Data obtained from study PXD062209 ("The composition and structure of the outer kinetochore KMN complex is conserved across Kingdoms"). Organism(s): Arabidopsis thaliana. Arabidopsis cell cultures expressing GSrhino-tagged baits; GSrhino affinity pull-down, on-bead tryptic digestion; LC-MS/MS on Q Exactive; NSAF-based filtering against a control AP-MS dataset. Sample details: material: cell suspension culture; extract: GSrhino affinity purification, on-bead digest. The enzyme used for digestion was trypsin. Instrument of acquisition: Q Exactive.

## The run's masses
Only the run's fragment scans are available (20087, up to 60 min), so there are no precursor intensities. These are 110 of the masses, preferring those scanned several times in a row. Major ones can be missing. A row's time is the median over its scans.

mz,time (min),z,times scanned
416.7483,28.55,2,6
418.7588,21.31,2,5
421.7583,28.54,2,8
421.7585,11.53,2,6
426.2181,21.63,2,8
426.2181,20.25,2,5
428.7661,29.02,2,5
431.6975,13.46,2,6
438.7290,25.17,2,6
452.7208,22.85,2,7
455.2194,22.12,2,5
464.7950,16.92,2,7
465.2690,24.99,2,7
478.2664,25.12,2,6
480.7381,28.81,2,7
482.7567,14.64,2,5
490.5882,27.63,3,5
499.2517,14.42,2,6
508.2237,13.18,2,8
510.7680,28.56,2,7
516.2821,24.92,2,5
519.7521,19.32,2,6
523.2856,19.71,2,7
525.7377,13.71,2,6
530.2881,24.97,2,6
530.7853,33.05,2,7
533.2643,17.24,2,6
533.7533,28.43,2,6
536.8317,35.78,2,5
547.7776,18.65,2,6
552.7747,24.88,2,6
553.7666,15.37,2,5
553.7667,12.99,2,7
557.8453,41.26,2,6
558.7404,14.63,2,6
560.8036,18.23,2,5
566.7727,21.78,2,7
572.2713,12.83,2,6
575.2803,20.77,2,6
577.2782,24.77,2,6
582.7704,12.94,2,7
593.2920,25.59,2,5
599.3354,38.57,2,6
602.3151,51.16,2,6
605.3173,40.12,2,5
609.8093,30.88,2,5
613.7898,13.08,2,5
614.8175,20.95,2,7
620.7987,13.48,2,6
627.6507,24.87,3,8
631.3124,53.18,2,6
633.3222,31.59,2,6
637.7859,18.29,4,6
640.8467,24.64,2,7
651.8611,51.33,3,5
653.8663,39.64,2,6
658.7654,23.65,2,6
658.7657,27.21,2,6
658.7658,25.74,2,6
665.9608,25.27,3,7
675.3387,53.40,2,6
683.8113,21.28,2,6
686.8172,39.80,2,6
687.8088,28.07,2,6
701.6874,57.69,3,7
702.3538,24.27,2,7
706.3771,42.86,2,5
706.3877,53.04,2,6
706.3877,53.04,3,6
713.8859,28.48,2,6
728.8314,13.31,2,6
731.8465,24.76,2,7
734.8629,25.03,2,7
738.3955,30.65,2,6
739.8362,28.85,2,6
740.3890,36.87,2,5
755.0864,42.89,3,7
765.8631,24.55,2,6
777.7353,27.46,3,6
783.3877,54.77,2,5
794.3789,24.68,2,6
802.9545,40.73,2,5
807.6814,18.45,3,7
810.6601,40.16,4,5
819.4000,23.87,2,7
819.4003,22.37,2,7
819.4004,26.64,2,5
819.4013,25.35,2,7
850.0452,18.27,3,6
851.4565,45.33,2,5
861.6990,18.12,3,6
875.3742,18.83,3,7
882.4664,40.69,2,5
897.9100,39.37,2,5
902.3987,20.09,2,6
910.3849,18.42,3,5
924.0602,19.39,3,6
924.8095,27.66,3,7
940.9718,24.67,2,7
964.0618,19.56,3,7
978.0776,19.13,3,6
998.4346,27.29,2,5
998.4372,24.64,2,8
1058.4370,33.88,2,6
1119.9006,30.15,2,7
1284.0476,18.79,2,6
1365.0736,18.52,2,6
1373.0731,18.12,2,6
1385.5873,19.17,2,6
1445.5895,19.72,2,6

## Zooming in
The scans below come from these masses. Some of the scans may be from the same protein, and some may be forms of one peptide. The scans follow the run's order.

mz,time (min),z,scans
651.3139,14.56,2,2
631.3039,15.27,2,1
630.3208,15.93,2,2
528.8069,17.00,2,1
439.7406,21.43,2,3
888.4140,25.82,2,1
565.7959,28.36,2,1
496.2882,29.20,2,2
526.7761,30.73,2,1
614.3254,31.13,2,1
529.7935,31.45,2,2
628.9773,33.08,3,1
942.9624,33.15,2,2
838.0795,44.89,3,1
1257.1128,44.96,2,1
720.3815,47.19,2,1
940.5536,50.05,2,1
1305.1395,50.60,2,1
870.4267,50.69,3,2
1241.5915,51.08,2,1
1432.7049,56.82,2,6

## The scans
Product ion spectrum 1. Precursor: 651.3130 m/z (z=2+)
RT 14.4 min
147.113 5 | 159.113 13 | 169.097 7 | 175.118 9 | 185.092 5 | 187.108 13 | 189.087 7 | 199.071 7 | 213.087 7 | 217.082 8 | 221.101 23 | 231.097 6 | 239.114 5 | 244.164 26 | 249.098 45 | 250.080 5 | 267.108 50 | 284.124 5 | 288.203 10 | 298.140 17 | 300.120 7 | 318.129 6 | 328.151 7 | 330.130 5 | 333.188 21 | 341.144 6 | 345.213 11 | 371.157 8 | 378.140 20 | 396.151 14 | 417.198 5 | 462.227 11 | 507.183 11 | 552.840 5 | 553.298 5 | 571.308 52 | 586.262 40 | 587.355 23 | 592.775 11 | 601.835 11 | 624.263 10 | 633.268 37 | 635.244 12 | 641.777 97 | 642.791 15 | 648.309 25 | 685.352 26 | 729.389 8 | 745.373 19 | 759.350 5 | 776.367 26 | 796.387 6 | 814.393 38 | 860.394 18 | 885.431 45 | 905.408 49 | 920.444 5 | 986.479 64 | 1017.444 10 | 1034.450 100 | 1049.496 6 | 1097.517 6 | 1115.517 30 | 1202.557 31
Match: VSETAENPETPK
Estimated confidence: 99%
Alternatives: none
Identified fragments: y1 (147.113) | a2 (159.113) | b2-H2O (169.097) | b2 (187.108) | y2 (244.164) | b3-H2O (298.140) | int. SET-H2O (300.120) | int. SET (318.129) | int. PET (328.151) | int. ENP (341.144) | y3 (345.213) | b4 (417.198) | y5-H2O (553.298) | y5 (571.308) | y11-H2O++ (592.775) | y6 (685.352) | y7-H2O (796.387) | y7 (814.393) | y8 (885.431) | y9 (986.479) | y10-H2O (1097.517) | y10 (1115.517) | y11 (1202.557)
Looks chimeric with: EHEEQWEGTR, charge 2, m/z 650.78; its peaks: y1 (175.118) | b2 (267.108) | y3 (333.188) | b3 (396.151) | y4 (462.227) | y5 (648.309) | y6 (776.367) | y7 (905.408) | y8 (1034.450)

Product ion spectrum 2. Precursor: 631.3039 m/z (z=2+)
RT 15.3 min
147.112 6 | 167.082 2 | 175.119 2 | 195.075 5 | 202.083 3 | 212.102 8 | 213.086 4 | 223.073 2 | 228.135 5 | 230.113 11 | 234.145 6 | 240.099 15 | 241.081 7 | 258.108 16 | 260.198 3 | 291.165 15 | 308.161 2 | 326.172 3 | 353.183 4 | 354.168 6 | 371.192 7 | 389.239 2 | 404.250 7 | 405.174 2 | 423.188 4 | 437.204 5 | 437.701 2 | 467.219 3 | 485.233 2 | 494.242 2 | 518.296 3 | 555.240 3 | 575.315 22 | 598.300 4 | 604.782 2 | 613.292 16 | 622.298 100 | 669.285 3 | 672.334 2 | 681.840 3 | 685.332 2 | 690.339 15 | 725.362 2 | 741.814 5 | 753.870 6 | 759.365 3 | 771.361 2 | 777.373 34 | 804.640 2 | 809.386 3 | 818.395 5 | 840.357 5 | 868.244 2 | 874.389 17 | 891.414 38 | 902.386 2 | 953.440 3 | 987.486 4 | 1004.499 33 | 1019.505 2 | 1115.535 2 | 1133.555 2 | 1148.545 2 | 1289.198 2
Match: QELNSDGNLGSK
Estimated confidence: 99%
Alternatives: none
Identified fragments: y1 (147.112) | int. NS (202.083) | int. LN (228.135) | a2 (230.113) | y2 (234.145) | b2-H2O (240.099) | b2-NH3 (241.081) | b2 (258.108) | y3 (291.165) | b3-H2O (353.183) | b3-NH3 (354.168) | b3 (371.192) | y4 (404.250) | y9-H2O++ (437.204) | y9-NH3++ (437.701) | b4 (485.233) | y10-NH3++ (494.242) | y5 (518.296) | b5-NH3 (555.240) | y6 (575.315) | precursor-H2O++ (622.298) | b6-H2O (669.285) | y7-H2O (672.334) | y7 (690.339) | y8-H2O (759.365) | y8 (777.373) | y9-NH3 (874.389) | y9 (891.414) | b9-H2O (953.440) | y10 (1004.499) | y11-H2O (1115.535)

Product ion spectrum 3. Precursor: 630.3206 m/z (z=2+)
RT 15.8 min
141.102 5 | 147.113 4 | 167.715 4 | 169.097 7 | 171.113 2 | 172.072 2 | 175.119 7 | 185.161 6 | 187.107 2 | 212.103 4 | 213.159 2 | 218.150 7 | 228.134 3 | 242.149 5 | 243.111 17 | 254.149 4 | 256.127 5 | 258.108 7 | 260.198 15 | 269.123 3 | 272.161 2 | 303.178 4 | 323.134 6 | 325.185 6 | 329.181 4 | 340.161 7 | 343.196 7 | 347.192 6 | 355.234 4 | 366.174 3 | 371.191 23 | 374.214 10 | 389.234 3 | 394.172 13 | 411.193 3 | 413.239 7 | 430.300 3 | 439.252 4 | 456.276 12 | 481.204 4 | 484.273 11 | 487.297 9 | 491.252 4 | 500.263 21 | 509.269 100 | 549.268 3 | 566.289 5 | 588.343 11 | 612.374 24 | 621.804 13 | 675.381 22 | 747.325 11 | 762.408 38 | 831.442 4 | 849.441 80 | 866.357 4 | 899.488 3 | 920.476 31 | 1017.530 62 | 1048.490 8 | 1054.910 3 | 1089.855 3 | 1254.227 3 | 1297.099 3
Match: AGNPASSSTLAQR
Estimated confidence: 99%
Alternatives: none
Identified fragments: int. PA-CO (141.102) | int. PA (169.097) | int. GN (172.072) | y1 (175.119) | int. NP (212.103) | b3 (243.111) | int. PAS (256.127) | int. GNP (269.123) | y2 (303.178) | b4-NH3 (323.134) | b4 (340.161) | y3 (374.214) | b5-NH3 (394.172) | b5 (411.193) | b6-NH3 (481.204) | y4 (487.297) | y10-H2O++ (500.263) | y10++ (509.269) | y11++ (566.289) | y5 (588.343) | precursor-NH3++ (621.804) | y6 (675.381) | y7 (762.408) | y8 (849.441) | y9 (920.476) | y10 (1017.530)

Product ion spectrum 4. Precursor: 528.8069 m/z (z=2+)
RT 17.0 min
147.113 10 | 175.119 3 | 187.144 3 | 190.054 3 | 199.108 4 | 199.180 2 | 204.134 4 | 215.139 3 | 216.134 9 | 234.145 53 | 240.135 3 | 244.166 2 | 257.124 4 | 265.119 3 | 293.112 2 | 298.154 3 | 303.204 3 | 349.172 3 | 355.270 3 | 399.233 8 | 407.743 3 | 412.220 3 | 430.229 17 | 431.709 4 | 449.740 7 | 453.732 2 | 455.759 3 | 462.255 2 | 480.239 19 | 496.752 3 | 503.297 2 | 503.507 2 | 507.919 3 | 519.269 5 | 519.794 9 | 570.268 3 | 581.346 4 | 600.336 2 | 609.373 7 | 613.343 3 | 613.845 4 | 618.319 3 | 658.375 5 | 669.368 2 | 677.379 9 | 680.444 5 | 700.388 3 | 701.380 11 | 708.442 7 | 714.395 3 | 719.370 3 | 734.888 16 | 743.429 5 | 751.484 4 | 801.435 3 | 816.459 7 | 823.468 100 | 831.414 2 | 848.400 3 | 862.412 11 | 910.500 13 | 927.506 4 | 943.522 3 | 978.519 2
Match: IERPIVDSK
Estimated confidence: 99%
Alternatives: none
Identified fragments: y1 (147.113) | a2 (215.139) | y2-H2O (216.134) | y2 (234.145) | b4-NH3++ (240.135) | y3 (349.172) | b3 (399.233) | y7++ (407.743) | y4-H2O (430.229) | b8++ (455.759) | b5 (609.373) | y6 (658.375) | a6 (680.444) | b6 (708.442) | b7 (823.468) | b8 (910.500) | y8 (943.522)

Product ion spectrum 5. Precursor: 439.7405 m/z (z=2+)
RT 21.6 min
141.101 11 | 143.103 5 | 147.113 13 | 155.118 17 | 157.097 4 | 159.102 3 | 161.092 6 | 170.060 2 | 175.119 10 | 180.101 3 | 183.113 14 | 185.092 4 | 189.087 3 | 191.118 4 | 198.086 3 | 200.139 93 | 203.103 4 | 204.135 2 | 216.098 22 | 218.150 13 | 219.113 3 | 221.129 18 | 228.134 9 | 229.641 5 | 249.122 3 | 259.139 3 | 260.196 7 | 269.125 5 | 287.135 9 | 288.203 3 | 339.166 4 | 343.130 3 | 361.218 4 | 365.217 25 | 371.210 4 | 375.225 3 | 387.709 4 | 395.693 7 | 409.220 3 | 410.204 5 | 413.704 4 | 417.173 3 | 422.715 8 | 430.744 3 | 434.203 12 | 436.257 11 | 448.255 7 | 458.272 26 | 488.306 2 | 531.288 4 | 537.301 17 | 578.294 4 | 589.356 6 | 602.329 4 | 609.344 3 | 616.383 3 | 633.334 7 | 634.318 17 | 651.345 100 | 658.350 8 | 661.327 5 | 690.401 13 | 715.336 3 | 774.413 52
Match: NINTAFAK
Estimated confidence: 99%
Alternatives: none
Identified fragments: y1 (147.113) | int. AF-CO (191.118) | int. NT-H2O (198.086) | a2 (200.139) | int. NT (216.098) | y2 (218.150) | int. AF (219.113) | b2 (228.134) | int. NTA-H2O (269.125) | int. NTA (287.135) | y3 (365.217) | int. NTAF (434.203) | y4 (436.257) | y5 (537.301) | y6-H2O (633.334) | y6-NH3 (634.318) | y6 (651.345) | b6 (661.327) | b7-NH3 (715.336)

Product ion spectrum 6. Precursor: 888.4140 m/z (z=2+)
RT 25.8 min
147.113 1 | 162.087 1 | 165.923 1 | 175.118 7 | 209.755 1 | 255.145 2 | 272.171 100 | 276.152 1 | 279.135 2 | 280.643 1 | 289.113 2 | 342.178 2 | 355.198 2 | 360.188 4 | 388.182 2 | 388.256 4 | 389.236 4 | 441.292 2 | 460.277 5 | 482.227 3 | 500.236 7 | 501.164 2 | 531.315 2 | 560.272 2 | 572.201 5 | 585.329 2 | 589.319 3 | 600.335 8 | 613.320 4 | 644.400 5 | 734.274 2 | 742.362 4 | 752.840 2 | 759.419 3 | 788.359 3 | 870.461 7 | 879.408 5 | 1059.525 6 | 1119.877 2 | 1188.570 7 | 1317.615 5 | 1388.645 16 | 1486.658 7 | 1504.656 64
Match: GSSGVAEEGNEMIKDPR
Estimated confidence: 98%
Alternatives: none
Identified fragments: y1 (175.118) | y2-NH3 (255.145) | y2 (272.171) | b4 (289.113) | a5 (360.188) | b5 (388.182) | b15++ (752.840) | y6 (759.419) | precursor-H2O++ (879.408) | y9 (1059.525) | y10 (1188.570) | y11 (1317.615) | y12 (1388.645) | b15-H2O (1486.658) | b15 (1504.656)

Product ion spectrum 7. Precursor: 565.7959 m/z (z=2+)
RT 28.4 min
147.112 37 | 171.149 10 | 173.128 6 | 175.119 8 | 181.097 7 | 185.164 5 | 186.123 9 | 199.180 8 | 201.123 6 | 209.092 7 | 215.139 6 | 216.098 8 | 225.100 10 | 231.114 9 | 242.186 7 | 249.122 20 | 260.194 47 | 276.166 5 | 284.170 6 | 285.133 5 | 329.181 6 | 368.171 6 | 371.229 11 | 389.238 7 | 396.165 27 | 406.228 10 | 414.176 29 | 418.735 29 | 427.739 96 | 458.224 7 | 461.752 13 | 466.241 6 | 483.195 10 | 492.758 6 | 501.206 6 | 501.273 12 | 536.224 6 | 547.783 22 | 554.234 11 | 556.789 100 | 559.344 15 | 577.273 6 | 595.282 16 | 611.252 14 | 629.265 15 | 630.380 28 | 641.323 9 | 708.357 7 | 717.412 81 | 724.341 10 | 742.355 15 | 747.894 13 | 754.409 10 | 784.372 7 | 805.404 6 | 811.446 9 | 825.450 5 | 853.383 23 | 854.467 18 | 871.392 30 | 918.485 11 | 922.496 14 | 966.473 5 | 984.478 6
Match: EFHSAGIELK
Estimated confidence: 99%
Alternatives: none
Identified fragments: y1 (147.112) | int. SAG (216.098) | int. HS (225.100) | y2-H2O (242.186) | a2 (249.122) | y2 (260.194) | int. FH (285.133) | int. SAGI (329.181) | y3-H2O (371.229) | y3 (389.238) | b3-H2O (396.165) | b3 (414.176) | y8-H2O++ (418.735) | y8++ (427.739) | b4-H2O (483.195) | y9-NH3++ (492.758) | b4 (501.206) | y9++ (501.273) | b5-H2O (554.234) | precursor-H2O++ (556.789) | y5 (559.344) | b6-H2O (611.252) | b6 (629.265) | y6 (630.380) | y7 (717.412) | b7-H2O (724.341) | b7 (742.355) | b8-H2O (853.383) | y8 (854.467) | b8 (871.392) | b9-H2O (966.473) | b9 (984.478)

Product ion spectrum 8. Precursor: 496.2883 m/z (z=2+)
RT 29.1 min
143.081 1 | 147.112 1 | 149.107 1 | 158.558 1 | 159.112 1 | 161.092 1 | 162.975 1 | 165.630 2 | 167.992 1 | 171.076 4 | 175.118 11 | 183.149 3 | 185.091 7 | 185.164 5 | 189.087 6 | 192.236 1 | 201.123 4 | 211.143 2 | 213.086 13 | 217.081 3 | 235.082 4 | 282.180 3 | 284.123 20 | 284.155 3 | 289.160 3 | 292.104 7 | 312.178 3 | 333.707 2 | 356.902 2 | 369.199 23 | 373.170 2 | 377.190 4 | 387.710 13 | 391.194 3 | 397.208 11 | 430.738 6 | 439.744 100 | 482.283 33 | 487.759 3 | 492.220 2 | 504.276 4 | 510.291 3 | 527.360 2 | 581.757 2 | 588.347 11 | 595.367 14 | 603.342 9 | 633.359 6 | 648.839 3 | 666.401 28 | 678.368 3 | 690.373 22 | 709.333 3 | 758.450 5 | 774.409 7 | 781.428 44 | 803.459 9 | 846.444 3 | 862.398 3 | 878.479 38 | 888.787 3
Match: IPDALLGHR
Estimated confidence: 99%
Alternatives: none
Identified fragments: y1 (175.118) | a2 (183.149) | int. PD-CO (185.091) | b2 (211.143) | int. PD (213.086) | int. PDA (284.123) | y2 (312.178) | y6++ (333.707) | y3 (369.199) | b4 (397.208) | y8-H2O++ (430.738) | y8++ (439.744) | y4 (482.283) | b5 (510.291) | y5 (595.367) | y6 (666.401) | y7 (781.428) | y8 (878.479)

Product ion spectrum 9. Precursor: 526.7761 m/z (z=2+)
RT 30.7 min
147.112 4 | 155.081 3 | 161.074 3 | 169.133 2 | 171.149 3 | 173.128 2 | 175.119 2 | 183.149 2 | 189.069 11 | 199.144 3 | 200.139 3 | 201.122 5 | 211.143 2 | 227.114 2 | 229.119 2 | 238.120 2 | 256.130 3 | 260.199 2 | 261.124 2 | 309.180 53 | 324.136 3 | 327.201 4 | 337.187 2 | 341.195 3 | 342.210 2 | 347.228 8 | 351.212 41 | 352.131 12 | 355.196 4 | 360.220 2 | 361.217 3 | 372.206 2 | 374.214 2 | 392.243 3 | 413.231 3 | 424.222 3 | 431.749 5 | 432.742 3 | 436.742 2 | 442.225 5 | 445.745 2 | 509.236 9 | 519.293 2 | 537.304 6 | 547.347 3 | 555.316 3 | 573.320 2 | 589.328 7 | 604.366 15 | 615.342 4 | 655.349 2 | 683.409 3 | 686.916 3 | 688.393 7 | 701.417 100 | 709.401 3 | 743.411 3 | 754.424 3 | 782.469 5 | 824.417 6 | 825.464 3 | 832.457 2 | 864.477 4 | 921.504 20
Match: MGYPGTVSIK
Estimated confidence: 99%
Alternatives: none
Identified fragments: y1 (147.112) | int. PG (155.081) | a2 (161.074) | int. TV-CO (173.128) | b2 (189.069) | int. TV (201.122) | int. PGT-H2O (238.120) | int. PGT (256.130) | y2 (260.199) | int. YP (261.124) | a3 (324.136) | y7-H2O++ (342.210) | y3 (347.228) | y7++ (351.212) | b3 (352.131) | int. PGTV (355.196) | y8++ (432.742) | int. PGTVS (442.225) | y5 (547.347) | int. PGTVSI (555.316) | y6 (604.366) | y7-H2O (683.409) | y7 (701.417) | y8 (864.477) | y9 (921.504)

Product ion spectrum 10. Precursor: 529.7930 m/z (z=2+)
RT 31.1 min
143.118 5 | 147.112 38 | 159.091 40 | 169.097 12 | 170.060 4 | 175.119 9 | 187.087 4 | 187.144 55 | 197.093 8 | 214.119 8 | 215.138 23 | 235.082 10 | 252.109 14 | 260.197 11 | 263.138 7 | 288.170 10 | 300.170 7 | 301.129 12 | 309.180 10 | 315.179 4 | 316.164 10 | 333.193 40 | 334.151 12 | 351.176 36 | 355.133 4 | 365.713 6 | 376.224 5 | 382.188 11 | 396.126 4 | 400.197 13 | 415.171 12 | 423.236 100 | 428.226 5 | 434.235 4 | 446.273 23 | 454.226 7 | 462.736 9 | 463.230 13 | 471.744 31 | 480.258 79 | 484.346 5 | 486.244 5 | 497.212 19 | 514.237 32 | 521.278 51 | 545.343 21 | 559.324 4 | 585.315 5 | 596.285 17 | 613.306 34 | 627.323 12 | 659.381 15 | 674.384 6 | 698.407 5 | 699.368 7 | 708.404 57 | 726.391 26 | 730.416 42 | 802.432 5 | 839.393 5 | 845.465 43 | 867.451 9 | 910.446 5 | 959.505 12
Match: VNHYVLWK
Estimated confidence: 99%
Alternatives: none
Identified fragments: y1 (147.112) | imm. W (159.091) | b2-NH3 (197.093) | b2 (214.119) | int. NH (252.109) | int. YV (263.138) | int. LW (300.170) | int. HY (301.129) | y2-H2O (315.179) | y2-NH3 (316.164) | y2 (333.193) | b3-NH3 (334.151) | b3 (351.176) | int. YVL (376.224) | int. HYV (400.197) | int. NHY (415.171) | y6++ (423.236) | y3 (446.273) | y7-NH3++ (471.744) | y7++ (480.258) | a4 (486.244) | b4-NH3 (497.212) | b4 (514.237) | precursor-NH3++ (521.278) | y4 (545.343) | a5 (585.315) | b5-NH3 (596.285) | b5 (613.306) | y5 (708.404) | b6 (726.391) | y6 (845.465) | y7 (959.505)

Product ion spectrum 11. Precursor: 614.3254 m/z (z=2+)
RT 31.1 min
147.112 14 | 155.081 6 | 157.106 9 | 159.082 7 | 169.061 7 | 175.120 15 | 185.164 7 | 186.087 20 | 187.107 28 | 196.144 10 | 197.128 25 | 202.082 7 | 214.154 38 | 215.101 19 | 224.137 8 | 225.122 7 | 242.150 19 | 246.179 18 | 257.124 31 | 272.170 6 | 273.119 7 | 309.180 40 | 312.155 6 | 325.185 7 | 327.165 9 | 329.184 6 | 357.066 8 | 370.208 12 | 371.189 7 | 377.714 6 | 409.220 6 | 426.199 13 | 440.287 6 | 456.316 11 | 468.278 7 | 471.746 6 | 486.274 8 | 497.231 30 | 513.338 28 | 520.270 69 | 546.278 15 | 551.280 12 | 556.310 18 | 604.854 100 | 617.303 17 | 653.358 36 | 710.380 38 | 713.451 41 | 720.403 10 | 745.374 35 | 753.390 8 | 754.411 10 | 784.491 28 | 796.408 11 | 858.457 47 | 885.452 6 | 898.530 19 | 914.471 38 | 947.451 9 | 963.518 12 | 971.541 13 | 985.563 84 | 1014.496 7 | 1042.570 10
Match: DVVGFGPPPQSK
Estimated confidence: 90%
Alternatives: none
Identified fragments: y1 (147.112) | a2 (187.107) | b2 (215.101) | b4 (371.189) | y5 (556.310) | y6 (653.358) | y7 (710.380) | y9 (914.471)

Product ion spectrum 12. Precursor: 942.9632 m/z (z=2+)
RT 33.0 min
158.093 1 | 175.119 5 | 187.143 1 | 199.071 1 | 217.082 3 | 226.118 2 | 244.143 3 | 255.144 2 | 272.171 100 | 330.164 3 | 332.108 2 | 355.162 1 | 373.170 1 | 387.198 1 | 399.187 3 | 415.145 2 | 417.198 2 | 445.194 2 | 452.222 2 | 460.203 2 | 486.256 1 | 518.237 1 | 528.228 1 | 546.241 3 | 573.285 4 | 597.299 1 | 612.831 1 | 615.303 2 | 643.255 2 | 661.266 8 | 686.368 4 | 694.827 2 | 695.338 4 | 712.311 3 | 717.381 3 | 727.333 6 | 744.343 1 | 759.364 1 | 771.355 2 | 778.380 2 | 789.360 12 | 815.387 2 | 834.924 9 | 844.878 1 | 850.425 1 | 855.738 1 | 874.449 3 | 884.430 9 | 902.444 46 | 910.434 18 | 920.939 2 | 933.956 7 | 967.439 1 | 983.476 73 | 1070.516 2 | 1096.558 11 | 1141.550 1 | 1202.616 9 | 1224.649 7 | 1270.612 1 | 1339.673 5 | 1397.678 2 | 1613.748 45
Match: TDISEDKIPAAELDDPR
Estimated confidence: 99%
Alternatives: none
Identified fragments: y1-NH3 (158.093) | y1 (175.119) | b2-H2O (199.071) | b2 (217.082) | y2-NH3 (255.144) | y2 (272.171) | b3 (330.164) | int. SED (332.108) | int. EDK-H2O (355.162) | int. EDK (373.170) | y3 (387.198) | b4-H2O (399.187) | b4 (417.198) | int. DISE (445.194) | int. SEDK (460.203) | int. EDKI (486.256) | b5-H2O (528.228) | b5 (546.241) | y5-H2O (597.299) | y11++ (612.831) | y5 (615.303) | b6-H2O (643.255) | b6 (661.266) | y6 (744.343) | b7-H2O (771.355) | y14++ (778.380) | b7 (789.360) | y7 (815.387) | y15++ (834.924) | a8 (874.449) | b8-H2O (884.430) | b8 (902.444) | precursor-H2O++ (933.956) | y9 (983.476) | y10 (1096.558) | y11 (1224.649) | b12 (1270.612) | y12 (1339.673) | b15 (1613.748)

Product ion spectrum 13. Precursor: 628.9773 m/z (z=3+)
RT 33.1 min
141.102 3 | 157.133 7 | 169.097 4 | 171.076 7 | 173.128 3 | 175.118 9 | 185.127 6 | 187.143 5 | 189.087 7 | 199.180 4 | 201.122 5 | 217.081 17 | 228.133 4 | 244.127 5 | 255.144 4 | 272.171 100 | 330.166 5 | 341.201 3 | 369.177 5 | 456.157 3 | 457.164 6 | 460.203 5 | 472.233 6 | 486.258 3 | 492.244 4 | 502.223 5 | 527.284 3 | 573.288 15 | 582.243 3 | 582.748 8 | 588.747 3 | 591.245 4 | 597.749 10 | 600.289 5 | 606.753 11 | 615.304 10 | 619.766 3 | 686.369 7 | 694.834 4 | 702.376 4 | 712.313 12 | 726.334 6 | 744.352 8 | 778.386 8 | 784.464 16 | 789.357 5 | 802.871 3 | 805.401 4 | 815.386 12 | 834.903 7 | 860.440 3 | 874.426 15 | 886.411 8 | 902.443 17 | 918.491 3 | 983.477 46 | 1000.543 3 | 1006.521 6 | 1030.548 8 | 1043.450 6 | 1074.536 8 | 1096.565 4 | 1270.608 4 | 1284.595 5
Same neutral mass as scan 12, at another charge and at about the same time. Shared peaks include scan 12's y1, y2, y5, y6, y7, y9, y10 and y14++.
Match: TDISEDKIPAAELDDPR
Estimated confidence: 99%
Alternatives: none
Identified fragments: int. PA-CO (141.102) | int. PA (169.097) | int. IS-CO (173.128) | y1 (175.118) | a2 (189.087) | int. IS (201.122) | b2 (217.081) | int. DK (244.127) | y2-NH3 (255.144) | y2 (272.171) | b3 (330.166) | int. PAAE (369.177) | int. SEDK (460.203) | int. EDKI (486.258) | y9++ (492.244) | y4 (502.223) | y5 (615.304) | y6-H2O (726.334) | y6 (744.352) | y14++ (778.386) | b7 (789.357) | y7 (815.386) | y8 (886.411) | b8 (902.443) | y9 (983.477) | y10 (1096.565) | b12 (1270.608)

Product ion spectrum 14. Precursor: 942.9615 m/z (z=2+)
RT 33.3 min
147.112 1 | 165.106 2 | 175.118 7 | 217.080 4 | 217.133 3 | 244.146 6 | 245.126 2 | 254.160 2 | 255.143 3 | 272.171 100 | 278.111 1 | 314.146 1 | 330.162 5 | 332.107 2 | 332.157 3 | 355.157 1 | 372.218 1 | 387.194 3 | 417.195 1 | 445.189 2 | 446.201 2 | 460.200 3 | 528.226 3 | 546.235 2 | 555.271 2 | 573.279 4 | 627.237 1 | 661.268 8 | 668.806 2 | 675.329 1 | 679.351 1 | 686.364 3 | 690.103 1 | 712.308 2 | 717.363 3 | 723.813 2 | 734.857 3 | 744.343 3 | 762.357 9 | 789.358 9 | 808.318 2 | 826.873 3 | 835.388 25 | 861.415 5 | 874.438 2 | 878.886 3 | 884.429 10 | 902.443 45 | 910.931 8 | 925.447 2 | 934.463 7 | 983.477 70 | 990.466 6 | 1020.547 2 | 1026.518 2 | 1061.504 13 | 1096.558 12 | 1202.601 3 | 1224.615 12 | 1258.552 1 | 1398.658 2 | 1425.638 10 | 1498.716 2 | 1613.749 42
The same neutral mass as scan 13, in a different charge state and at about the same time. The peaks in common include that scan's b3, b7, b8, y1, y2, y6, y9 and y10.
Match: TDISEDKIPAAELDDPR
Estimated confidence: 99%
Alternatives: none
Identified fragments: y1 (175.118) | b2 (217.080) | y2-H2O (254.160) | y2-NH3 (255.143) | y2 (272.171) | b3 (330.162) | int. SED (332.107) | y3 (387.194) | b4 (417.195) | int. DISE (445.189) | int. SEDK (460.200) | b5-H2O (528.226) | b5 (546.235) | b6 (661.268) | y13++ (734.857) | y6 (744.343) | b7 (789.358) | b8-H2O (884.429) | b8 (902.443) | y9 (983.477) | y10 (1096.558) | b14 (1498.716) | b15 (1613.749)

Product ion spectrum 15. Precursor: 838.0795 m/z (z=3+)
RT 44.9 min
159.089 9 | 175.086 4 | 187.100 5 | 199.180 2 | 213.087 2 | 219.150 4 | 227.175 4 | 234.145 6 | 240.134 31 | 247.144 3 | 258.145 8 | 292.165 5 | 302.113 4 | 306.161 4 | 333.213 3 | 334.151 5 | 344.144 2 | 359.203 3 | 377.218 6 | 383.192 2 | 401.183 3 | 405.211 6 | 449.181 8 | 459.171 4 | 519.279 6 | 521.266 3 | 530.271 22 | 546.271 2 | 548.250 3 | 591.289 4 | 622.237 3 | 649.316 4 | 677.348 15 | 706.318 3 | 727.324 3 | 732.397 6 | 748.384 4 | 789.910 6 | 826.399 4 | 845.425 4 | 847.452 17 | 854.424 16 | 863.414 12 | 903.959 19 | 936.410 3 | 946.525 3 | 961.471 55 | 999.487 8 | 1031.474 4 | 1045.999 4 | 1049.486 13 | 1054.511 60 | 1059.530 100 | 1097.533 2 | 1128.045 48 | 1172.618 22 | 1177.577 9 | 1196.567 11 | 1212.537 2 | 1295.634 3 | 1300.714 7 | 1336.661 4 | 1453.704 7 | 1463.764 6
Match: ASVFWDVEDYKIPDGLSAGEVSK
Estimated confidence: 99%
Alternatives: none
Identified fragments: imm. W (159.089) | int. PD (213.087) | int. VF-CO (219.150) | y2 (234.145) | b3-H2O (240.134) | int. VF (247.144) | b3 (258.145) | int. YK (292.165) | int. WD (302.113) | y3 (333.213) | int. DVE (344.144) | a4 (377.218) | int. IPDG (383.192) | int. WDV (401.183) | b4 (405.211) | int. FWD (449.181) | int. DVED (459.171) | y5 (519.279) | y11-H2O++ (521.266) | y11++ (530.271) | int. VFWD (548.250) | b5 (591.289) | y7 (677.348) | b6 (706.318) | y14++ (732.397) | y15++ (789.910) | y16-H2O++ (845.425) | y9 (847.452) | y16++ (854.424) | y17++ (903.959) | y18++ (961.471) | y19-NH3++ (1045.999) | y19++ (1054.511) | y11 (1059.530) | y20++ (1128.045) | y12 (1172.618) | y21++ (1177.577) | b10 (1212.537) | y13 (1300.714) | b12 (1453.704) | y14 (1463.764)

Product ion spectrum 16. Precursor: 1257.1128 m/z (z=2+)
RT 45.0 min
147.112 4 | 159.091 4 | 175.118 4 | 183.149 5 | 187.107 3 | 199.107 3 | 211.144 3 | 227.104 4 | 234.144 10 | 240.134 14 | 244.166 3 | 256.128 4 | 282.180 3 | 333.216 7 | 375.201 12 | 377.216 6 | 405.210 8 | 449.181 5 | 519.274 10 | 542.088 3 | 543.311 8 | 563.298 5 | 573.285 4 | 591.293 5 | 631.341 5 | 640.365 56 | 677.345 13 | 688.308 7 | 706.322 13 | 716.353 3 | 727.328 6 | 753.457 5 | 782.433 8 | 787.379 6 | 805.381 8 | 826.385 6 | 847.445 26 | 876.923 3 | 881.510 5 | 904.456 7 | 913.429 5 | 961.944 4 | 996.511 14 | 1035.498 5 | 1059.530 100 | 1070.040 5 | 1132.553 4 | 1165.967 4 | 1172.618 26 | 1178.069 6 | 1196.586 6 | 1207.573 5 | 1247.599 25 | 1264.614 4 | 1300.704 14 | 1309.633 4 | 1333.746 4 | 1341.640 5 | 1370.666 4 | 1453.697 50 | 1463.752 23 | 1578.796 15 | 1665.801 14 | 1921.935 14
Match: ASVFWDVEDYKIPDGLSAGEVSK at M+1
Estimated confidence: 99%
Alternatives: none
Identified fragments: y1 (147.112) | imm. W (159.091) | int. IP-CO (183.149) | int. SV (187.107) | int. IP (211.144) | y2 (234.144) | b3-H2O (240.134) | y3 (333.216) | a4 (377.216) | b4 (405.210) | int. FWD (449.181) | y5 (519.274) | a5 (563.298) | b5-H2O (573.285) | b5 (591.293) | y7 (677.345) | b6-H2O (688.308) | b6 (706.322) | b7-H2O (787.379) | b7 (805.381) | y9 (847.445) | b17++ (961.944) | y11 (1059.530) | y12 (1172.618) | precursor-H2O++ (1247.599) | y13 (1300.704) | b12 (1453.697) | y14 (1463.752) | y15 (1578.796) | b14 (1665.801) | y18 (1921.935)

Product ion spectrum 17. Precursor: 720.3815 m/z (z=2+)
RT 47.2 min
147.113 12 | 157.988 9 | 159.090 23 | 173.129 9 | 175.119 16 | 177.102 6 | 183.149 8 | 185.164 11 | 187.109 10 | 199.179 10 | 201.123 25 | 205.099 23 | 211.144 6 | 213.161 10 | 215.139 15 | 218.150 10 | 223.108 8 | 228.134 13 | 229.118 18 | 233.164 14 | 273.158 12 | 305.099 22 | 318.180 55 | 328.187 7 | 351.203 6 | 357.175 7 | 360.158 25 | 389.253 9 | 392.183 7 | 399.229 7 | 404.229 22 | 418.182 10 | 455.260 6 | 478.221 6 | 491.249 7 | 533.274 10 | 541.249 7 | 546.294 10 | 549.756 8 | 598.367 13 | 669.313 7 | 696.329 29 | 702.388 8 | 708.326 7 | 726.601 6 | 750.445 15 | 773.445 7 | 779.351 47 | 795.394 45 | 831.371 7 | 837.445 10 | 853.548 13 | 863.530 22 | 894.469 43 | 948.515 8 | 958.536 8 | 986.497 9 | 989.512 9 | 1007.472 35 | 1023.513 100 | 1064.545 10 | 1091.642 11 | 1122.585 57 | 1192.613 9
Match: FGLVEVVYEWAK
Estimated confidence: 99%
Alternatives: none
Identified fragments: y1 (147.113) | imm. W (159.090) | a2 (177.102) | int. LV-CO (185.164) | y2-NH3 (201.123) | b2 (205.099) | int. LV (213.161) | y2 (218.150) | int. VE (229.118) | b3 (318.180) | int. VEV (328.187) | int. VYE (392.183) | y3 (404.229) | int. EVVY (491.249) | y4 (533.274) | b5 (546.294) | y5 (696.329) | y6 (795.394) | y7 (894.469) | y8 (1023.513) | y9 (1122.585)

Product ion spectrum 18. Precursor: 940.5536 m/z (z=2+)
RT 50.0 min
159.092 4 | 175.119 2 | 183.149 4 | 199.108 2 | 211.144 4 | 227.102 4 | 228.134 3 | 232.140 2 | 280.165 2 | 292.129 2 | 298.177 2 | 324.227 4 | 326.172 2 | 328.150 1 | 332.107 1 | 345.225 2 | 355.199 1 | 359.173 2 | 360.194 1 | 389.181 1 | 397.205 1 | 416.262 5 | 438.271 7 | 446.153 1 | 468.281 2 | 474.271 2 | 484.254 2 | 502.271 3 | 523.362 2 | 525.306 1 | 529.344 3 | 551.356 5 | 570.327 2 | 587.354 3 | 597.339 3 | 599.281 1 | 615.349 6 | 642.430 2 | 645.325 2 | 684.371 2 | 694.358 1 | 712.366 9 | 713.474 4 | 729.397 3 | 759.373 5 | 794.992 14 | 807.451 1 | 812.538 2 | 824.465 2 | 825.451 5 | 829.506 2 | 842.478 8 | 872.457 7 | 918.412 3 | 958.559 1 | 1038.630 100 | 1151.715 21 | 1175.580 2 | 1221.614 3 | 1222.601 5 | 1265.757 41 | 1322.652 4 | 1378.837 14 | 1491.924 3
Match: FGSPLLNLPEVAIIALGR
Estimated confidence: 99%
Alternatives: none
Identified fragments: y1 (175.119) | int. PL-CO (183.149) | int. PE-CO (199.108) | int. PL (211.144) | int. PE (227.102) | int. LN (228.134) | y2 (232.140) | int. SPL-H2O (280.165) | b3 (292.129) | int. SPL (298.177) | int. PLL (324.227) | int. PEV (326.172) | y3 (345.225) | int. GSPL (355.199) | b4 (389.181) | y4 (416.262) | int. PLLN (438.271) | a5 (474.271) | b5-H2O (484.254) | b5 (502.271) | y5 (529.344) | int. PLLNL (551.356) | a6 (587.354) | b6-H2O (597.339) | b6 (615.349) | y6 (642.430) | b7-NH3 (712.366) | y7 (713.474) | b7 (729.397) | y15++ (794.992) | y8 (812.538) | b8-H2O (824.465) | b8-NH3 (825.451) | y16-H2O++ (829.506) | b8 (842.478) | y10 (1038.630) | y11 (1151.715) | y12 (1265.757) | y13 (1378.837) | y14 (1491.924)

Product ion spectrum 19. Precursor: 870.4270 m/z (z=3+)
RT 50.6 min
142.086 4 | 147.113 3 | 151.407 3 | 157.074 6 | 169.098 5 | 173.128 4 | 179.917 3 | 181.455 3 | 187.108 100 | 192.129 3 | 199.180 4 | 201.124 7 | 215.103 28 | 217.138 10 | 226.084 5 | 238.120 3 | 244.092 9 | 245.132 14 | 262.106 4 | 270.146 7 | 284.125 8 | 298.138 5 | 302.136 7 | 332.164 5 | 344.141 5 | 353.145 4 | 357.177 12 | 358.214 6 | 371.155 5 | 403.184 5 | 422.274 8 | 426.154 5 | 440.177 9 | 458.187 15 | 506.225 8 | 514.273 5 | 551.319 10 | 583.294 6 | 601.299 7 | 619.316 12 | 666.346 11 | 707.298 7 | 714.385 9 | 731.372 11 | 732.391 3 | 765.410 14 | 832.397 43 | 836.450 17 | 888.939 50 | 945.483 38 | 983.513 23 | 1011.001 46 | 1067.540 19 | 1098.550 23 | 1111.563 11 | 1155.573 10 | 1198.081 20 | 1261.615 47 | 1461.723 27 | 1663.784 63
Match: DVSSSIMLISDSIYDFAVDEFKK
Estimated confidence: 99%
Alternatives: none
Identified fragments: y1 (147.113) | int. SI-CO (173.128) | a2 (187.108) | int. SI (201.124) | b2 (215.103) | int. IM-CO (217.138) | int. SSS-H2O (244.092) | int. IM (245.132) | int. SSS (262.106) | b3-H2O (284.125) | b3 (302.136) | int. SIM (332.164) | int. IML (358.214) | b4-H2O (371.155) | int. ISDS (403.184) | y3 (422.274) | b5-H2O (458.187) | y4 (551.319) | y5 (666.346) | y12++ (731.372) | y6 (765.410) | y14++ (832.397) | y7 (836.450) | y15++ (888.939) | y16++ (945.483) | y8 (983.513) | y17++ (1011.001) | y18++ (1067.540) | y9 (1098.550) | y21++ (1198.081) | y10 (1261.615) | y12 (1461.723) | y14 (1663.784)

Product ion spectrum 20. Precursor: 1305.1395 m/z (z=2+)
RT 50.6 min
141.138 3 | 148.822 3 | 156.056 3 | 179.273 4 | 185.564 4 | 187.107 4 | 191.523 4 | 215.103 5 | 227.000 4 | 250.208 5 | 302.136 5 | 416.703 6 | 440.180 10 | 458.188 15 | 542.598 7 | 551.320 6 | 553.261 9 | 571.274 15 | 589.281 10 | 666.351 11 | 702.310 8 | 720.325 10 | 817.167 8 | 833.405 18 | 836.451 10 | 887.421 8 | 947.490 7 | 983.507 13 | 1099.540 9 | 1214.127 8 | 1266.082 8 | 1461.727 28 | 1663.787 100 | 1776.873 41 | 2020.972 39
Same neutral mass as scan 19, in a different charge state and at about the same time. Shared peaks include that scan's b2, b3, y4, y5, y7, y8, y12 and y14.
Match: DVSSSIMLISDSIYDFAVDEFKK
Estimated confidence: 99%
Alternatives: none
Identified fragments: a2 (187.107) | b2 (215.103) | b3 (302.136) | b5-H2O (458.188) | y4 (551.320) | b6-H2O (571.274) | b6 (589.281) | y5 (666.351) | b7-H2O (702.310) | b7 (720.325) | b8 (833.405) | y7 (836.451) | y8 (983.507) | y12 (1461.727) | y14 (1663.787) | y15 (1776.873) | y17 (2020.972)

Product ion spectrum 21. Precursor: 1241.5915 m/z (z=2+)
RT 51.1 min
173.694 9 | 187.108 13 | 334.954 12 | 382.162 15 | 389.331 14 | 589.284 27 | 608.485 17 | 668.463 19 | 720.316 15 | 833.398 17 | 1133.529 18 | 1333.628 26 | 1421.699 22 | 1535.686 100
Match: DVSSSIMLISDSIYDFAVDEFK at M+1
Estimated confidence: 90%
Alternatives: none
Identified fragments: a2 (187.108) | b6 (589.284) | b7 (720.316) | b8 (833.398) | y9 (1133.529) | y11 (1333.628) | y13 (1535.686)

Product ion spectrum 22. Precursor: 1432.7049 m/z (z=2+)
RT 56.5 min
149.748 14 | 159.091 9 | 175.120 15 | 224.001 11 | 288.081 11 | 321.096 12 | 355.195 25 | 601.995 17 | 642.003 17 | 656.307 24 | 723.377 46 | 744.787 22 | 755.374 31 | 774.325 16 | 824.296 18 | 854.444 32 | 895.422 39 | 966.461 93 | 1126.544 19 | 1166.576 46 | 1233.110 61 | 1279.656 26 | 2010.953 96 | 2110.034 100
Match: unidentified

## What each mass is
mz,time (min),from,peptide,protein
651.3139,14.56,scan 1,VSETAENPETPK,U2A'
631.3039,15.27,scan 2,QELNSDGNLGSK,Pre-rRNA-processing ESF1-like protein (Q9MAC6)
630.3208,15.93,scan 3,AGNPASSSTLAQR,Pre-rRNA-processing ESF1-like protein (Q9MAC6)
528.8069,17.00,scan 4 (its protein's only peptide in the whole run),IERPIVDSK,hypothetical protein (A0A7G2DW37) (rests on one peptide)
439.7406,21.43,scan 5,NINTAFAK,NYN domain-containing protein (A0A384KNX8)
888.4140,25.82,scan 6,GSSGVAEEGNEMIKDPR,Pre-rRNA-processing ESF1-like protein (Q9MAC6)
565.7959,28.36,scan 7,EFHSAGIELK,NYN domain-containing protein (A0A384KNX8)
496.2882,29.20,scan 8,IPDALLGHR,NYN domain-containing protein (A0A384KNX8)
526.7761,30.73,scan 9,MGYPGTVSIK,NYN domain-containing protein (A0A384KNX8)
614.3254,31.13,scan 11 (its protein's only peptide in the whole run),DVVGFGPPPQSK,RFC5 (rests on one peptide)
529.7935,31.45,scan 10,VNHYVLWK,NYN domain-containing protein (A0A384KNX8)
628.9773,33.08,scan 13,TDISEDKIPAAELDDPR,Pre-rRNA-processing ESF1-like protein (Q9MAC6)
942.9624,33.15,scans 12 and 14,TDISEDKIPAAELDDPR,Pre-rRNA-processing ESF1-like protein (Q9MAC6)
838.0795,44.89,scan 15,ASVFWDVEDYKIPDGLSAGEVSK,NYN domain-containing protein (A0A384KNX8)
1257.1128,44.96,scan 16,ASVFWDVEDYKIPDGLSAGEVSK at M+1,NYN domain-containing protein (A0A384KNX8)
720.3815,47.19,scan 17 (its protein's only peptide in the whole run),FGLVEVVYEWAK,SKI2 (rests on one peptide)
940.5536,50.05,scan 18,FGSPLLNLPEVAIIALGR,BCE2
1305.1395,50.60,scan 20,DVSSSIMLISDSIYDFAVDEFKK,a variant or close relative of NYN domain-containing protein (A0A384KNX8)
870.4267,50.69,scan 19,DVSSSIMLISDSIYDFAVDEFKK,a variant or close relative of NYN domain-containing protein (A0A384KNX8)
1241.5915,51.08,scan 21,DVSSSIMLISDSIYDFAVDEFK at M+1,a variant or close relative of NYN domain-containing protein (A0A384KNX8)
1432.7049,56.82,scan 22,unassigned,-

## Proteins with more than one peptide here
- Scans 2, 3, 6, 12, 13 and 14: 4 peptides of Pre-rRNA-processing ESF1-like protein (At3g01160, Q9MAC6). These scans cover residues 19-35, 586-602, 652-663 and 690-702 of its 713 residues.
- Scans 5, 7, 8, 9, 10, 15, 16, 19, 20 and 21: 8 peptides of NYN domain-containing protein (At3g62460, A0A384KNX8) or of its close relatives.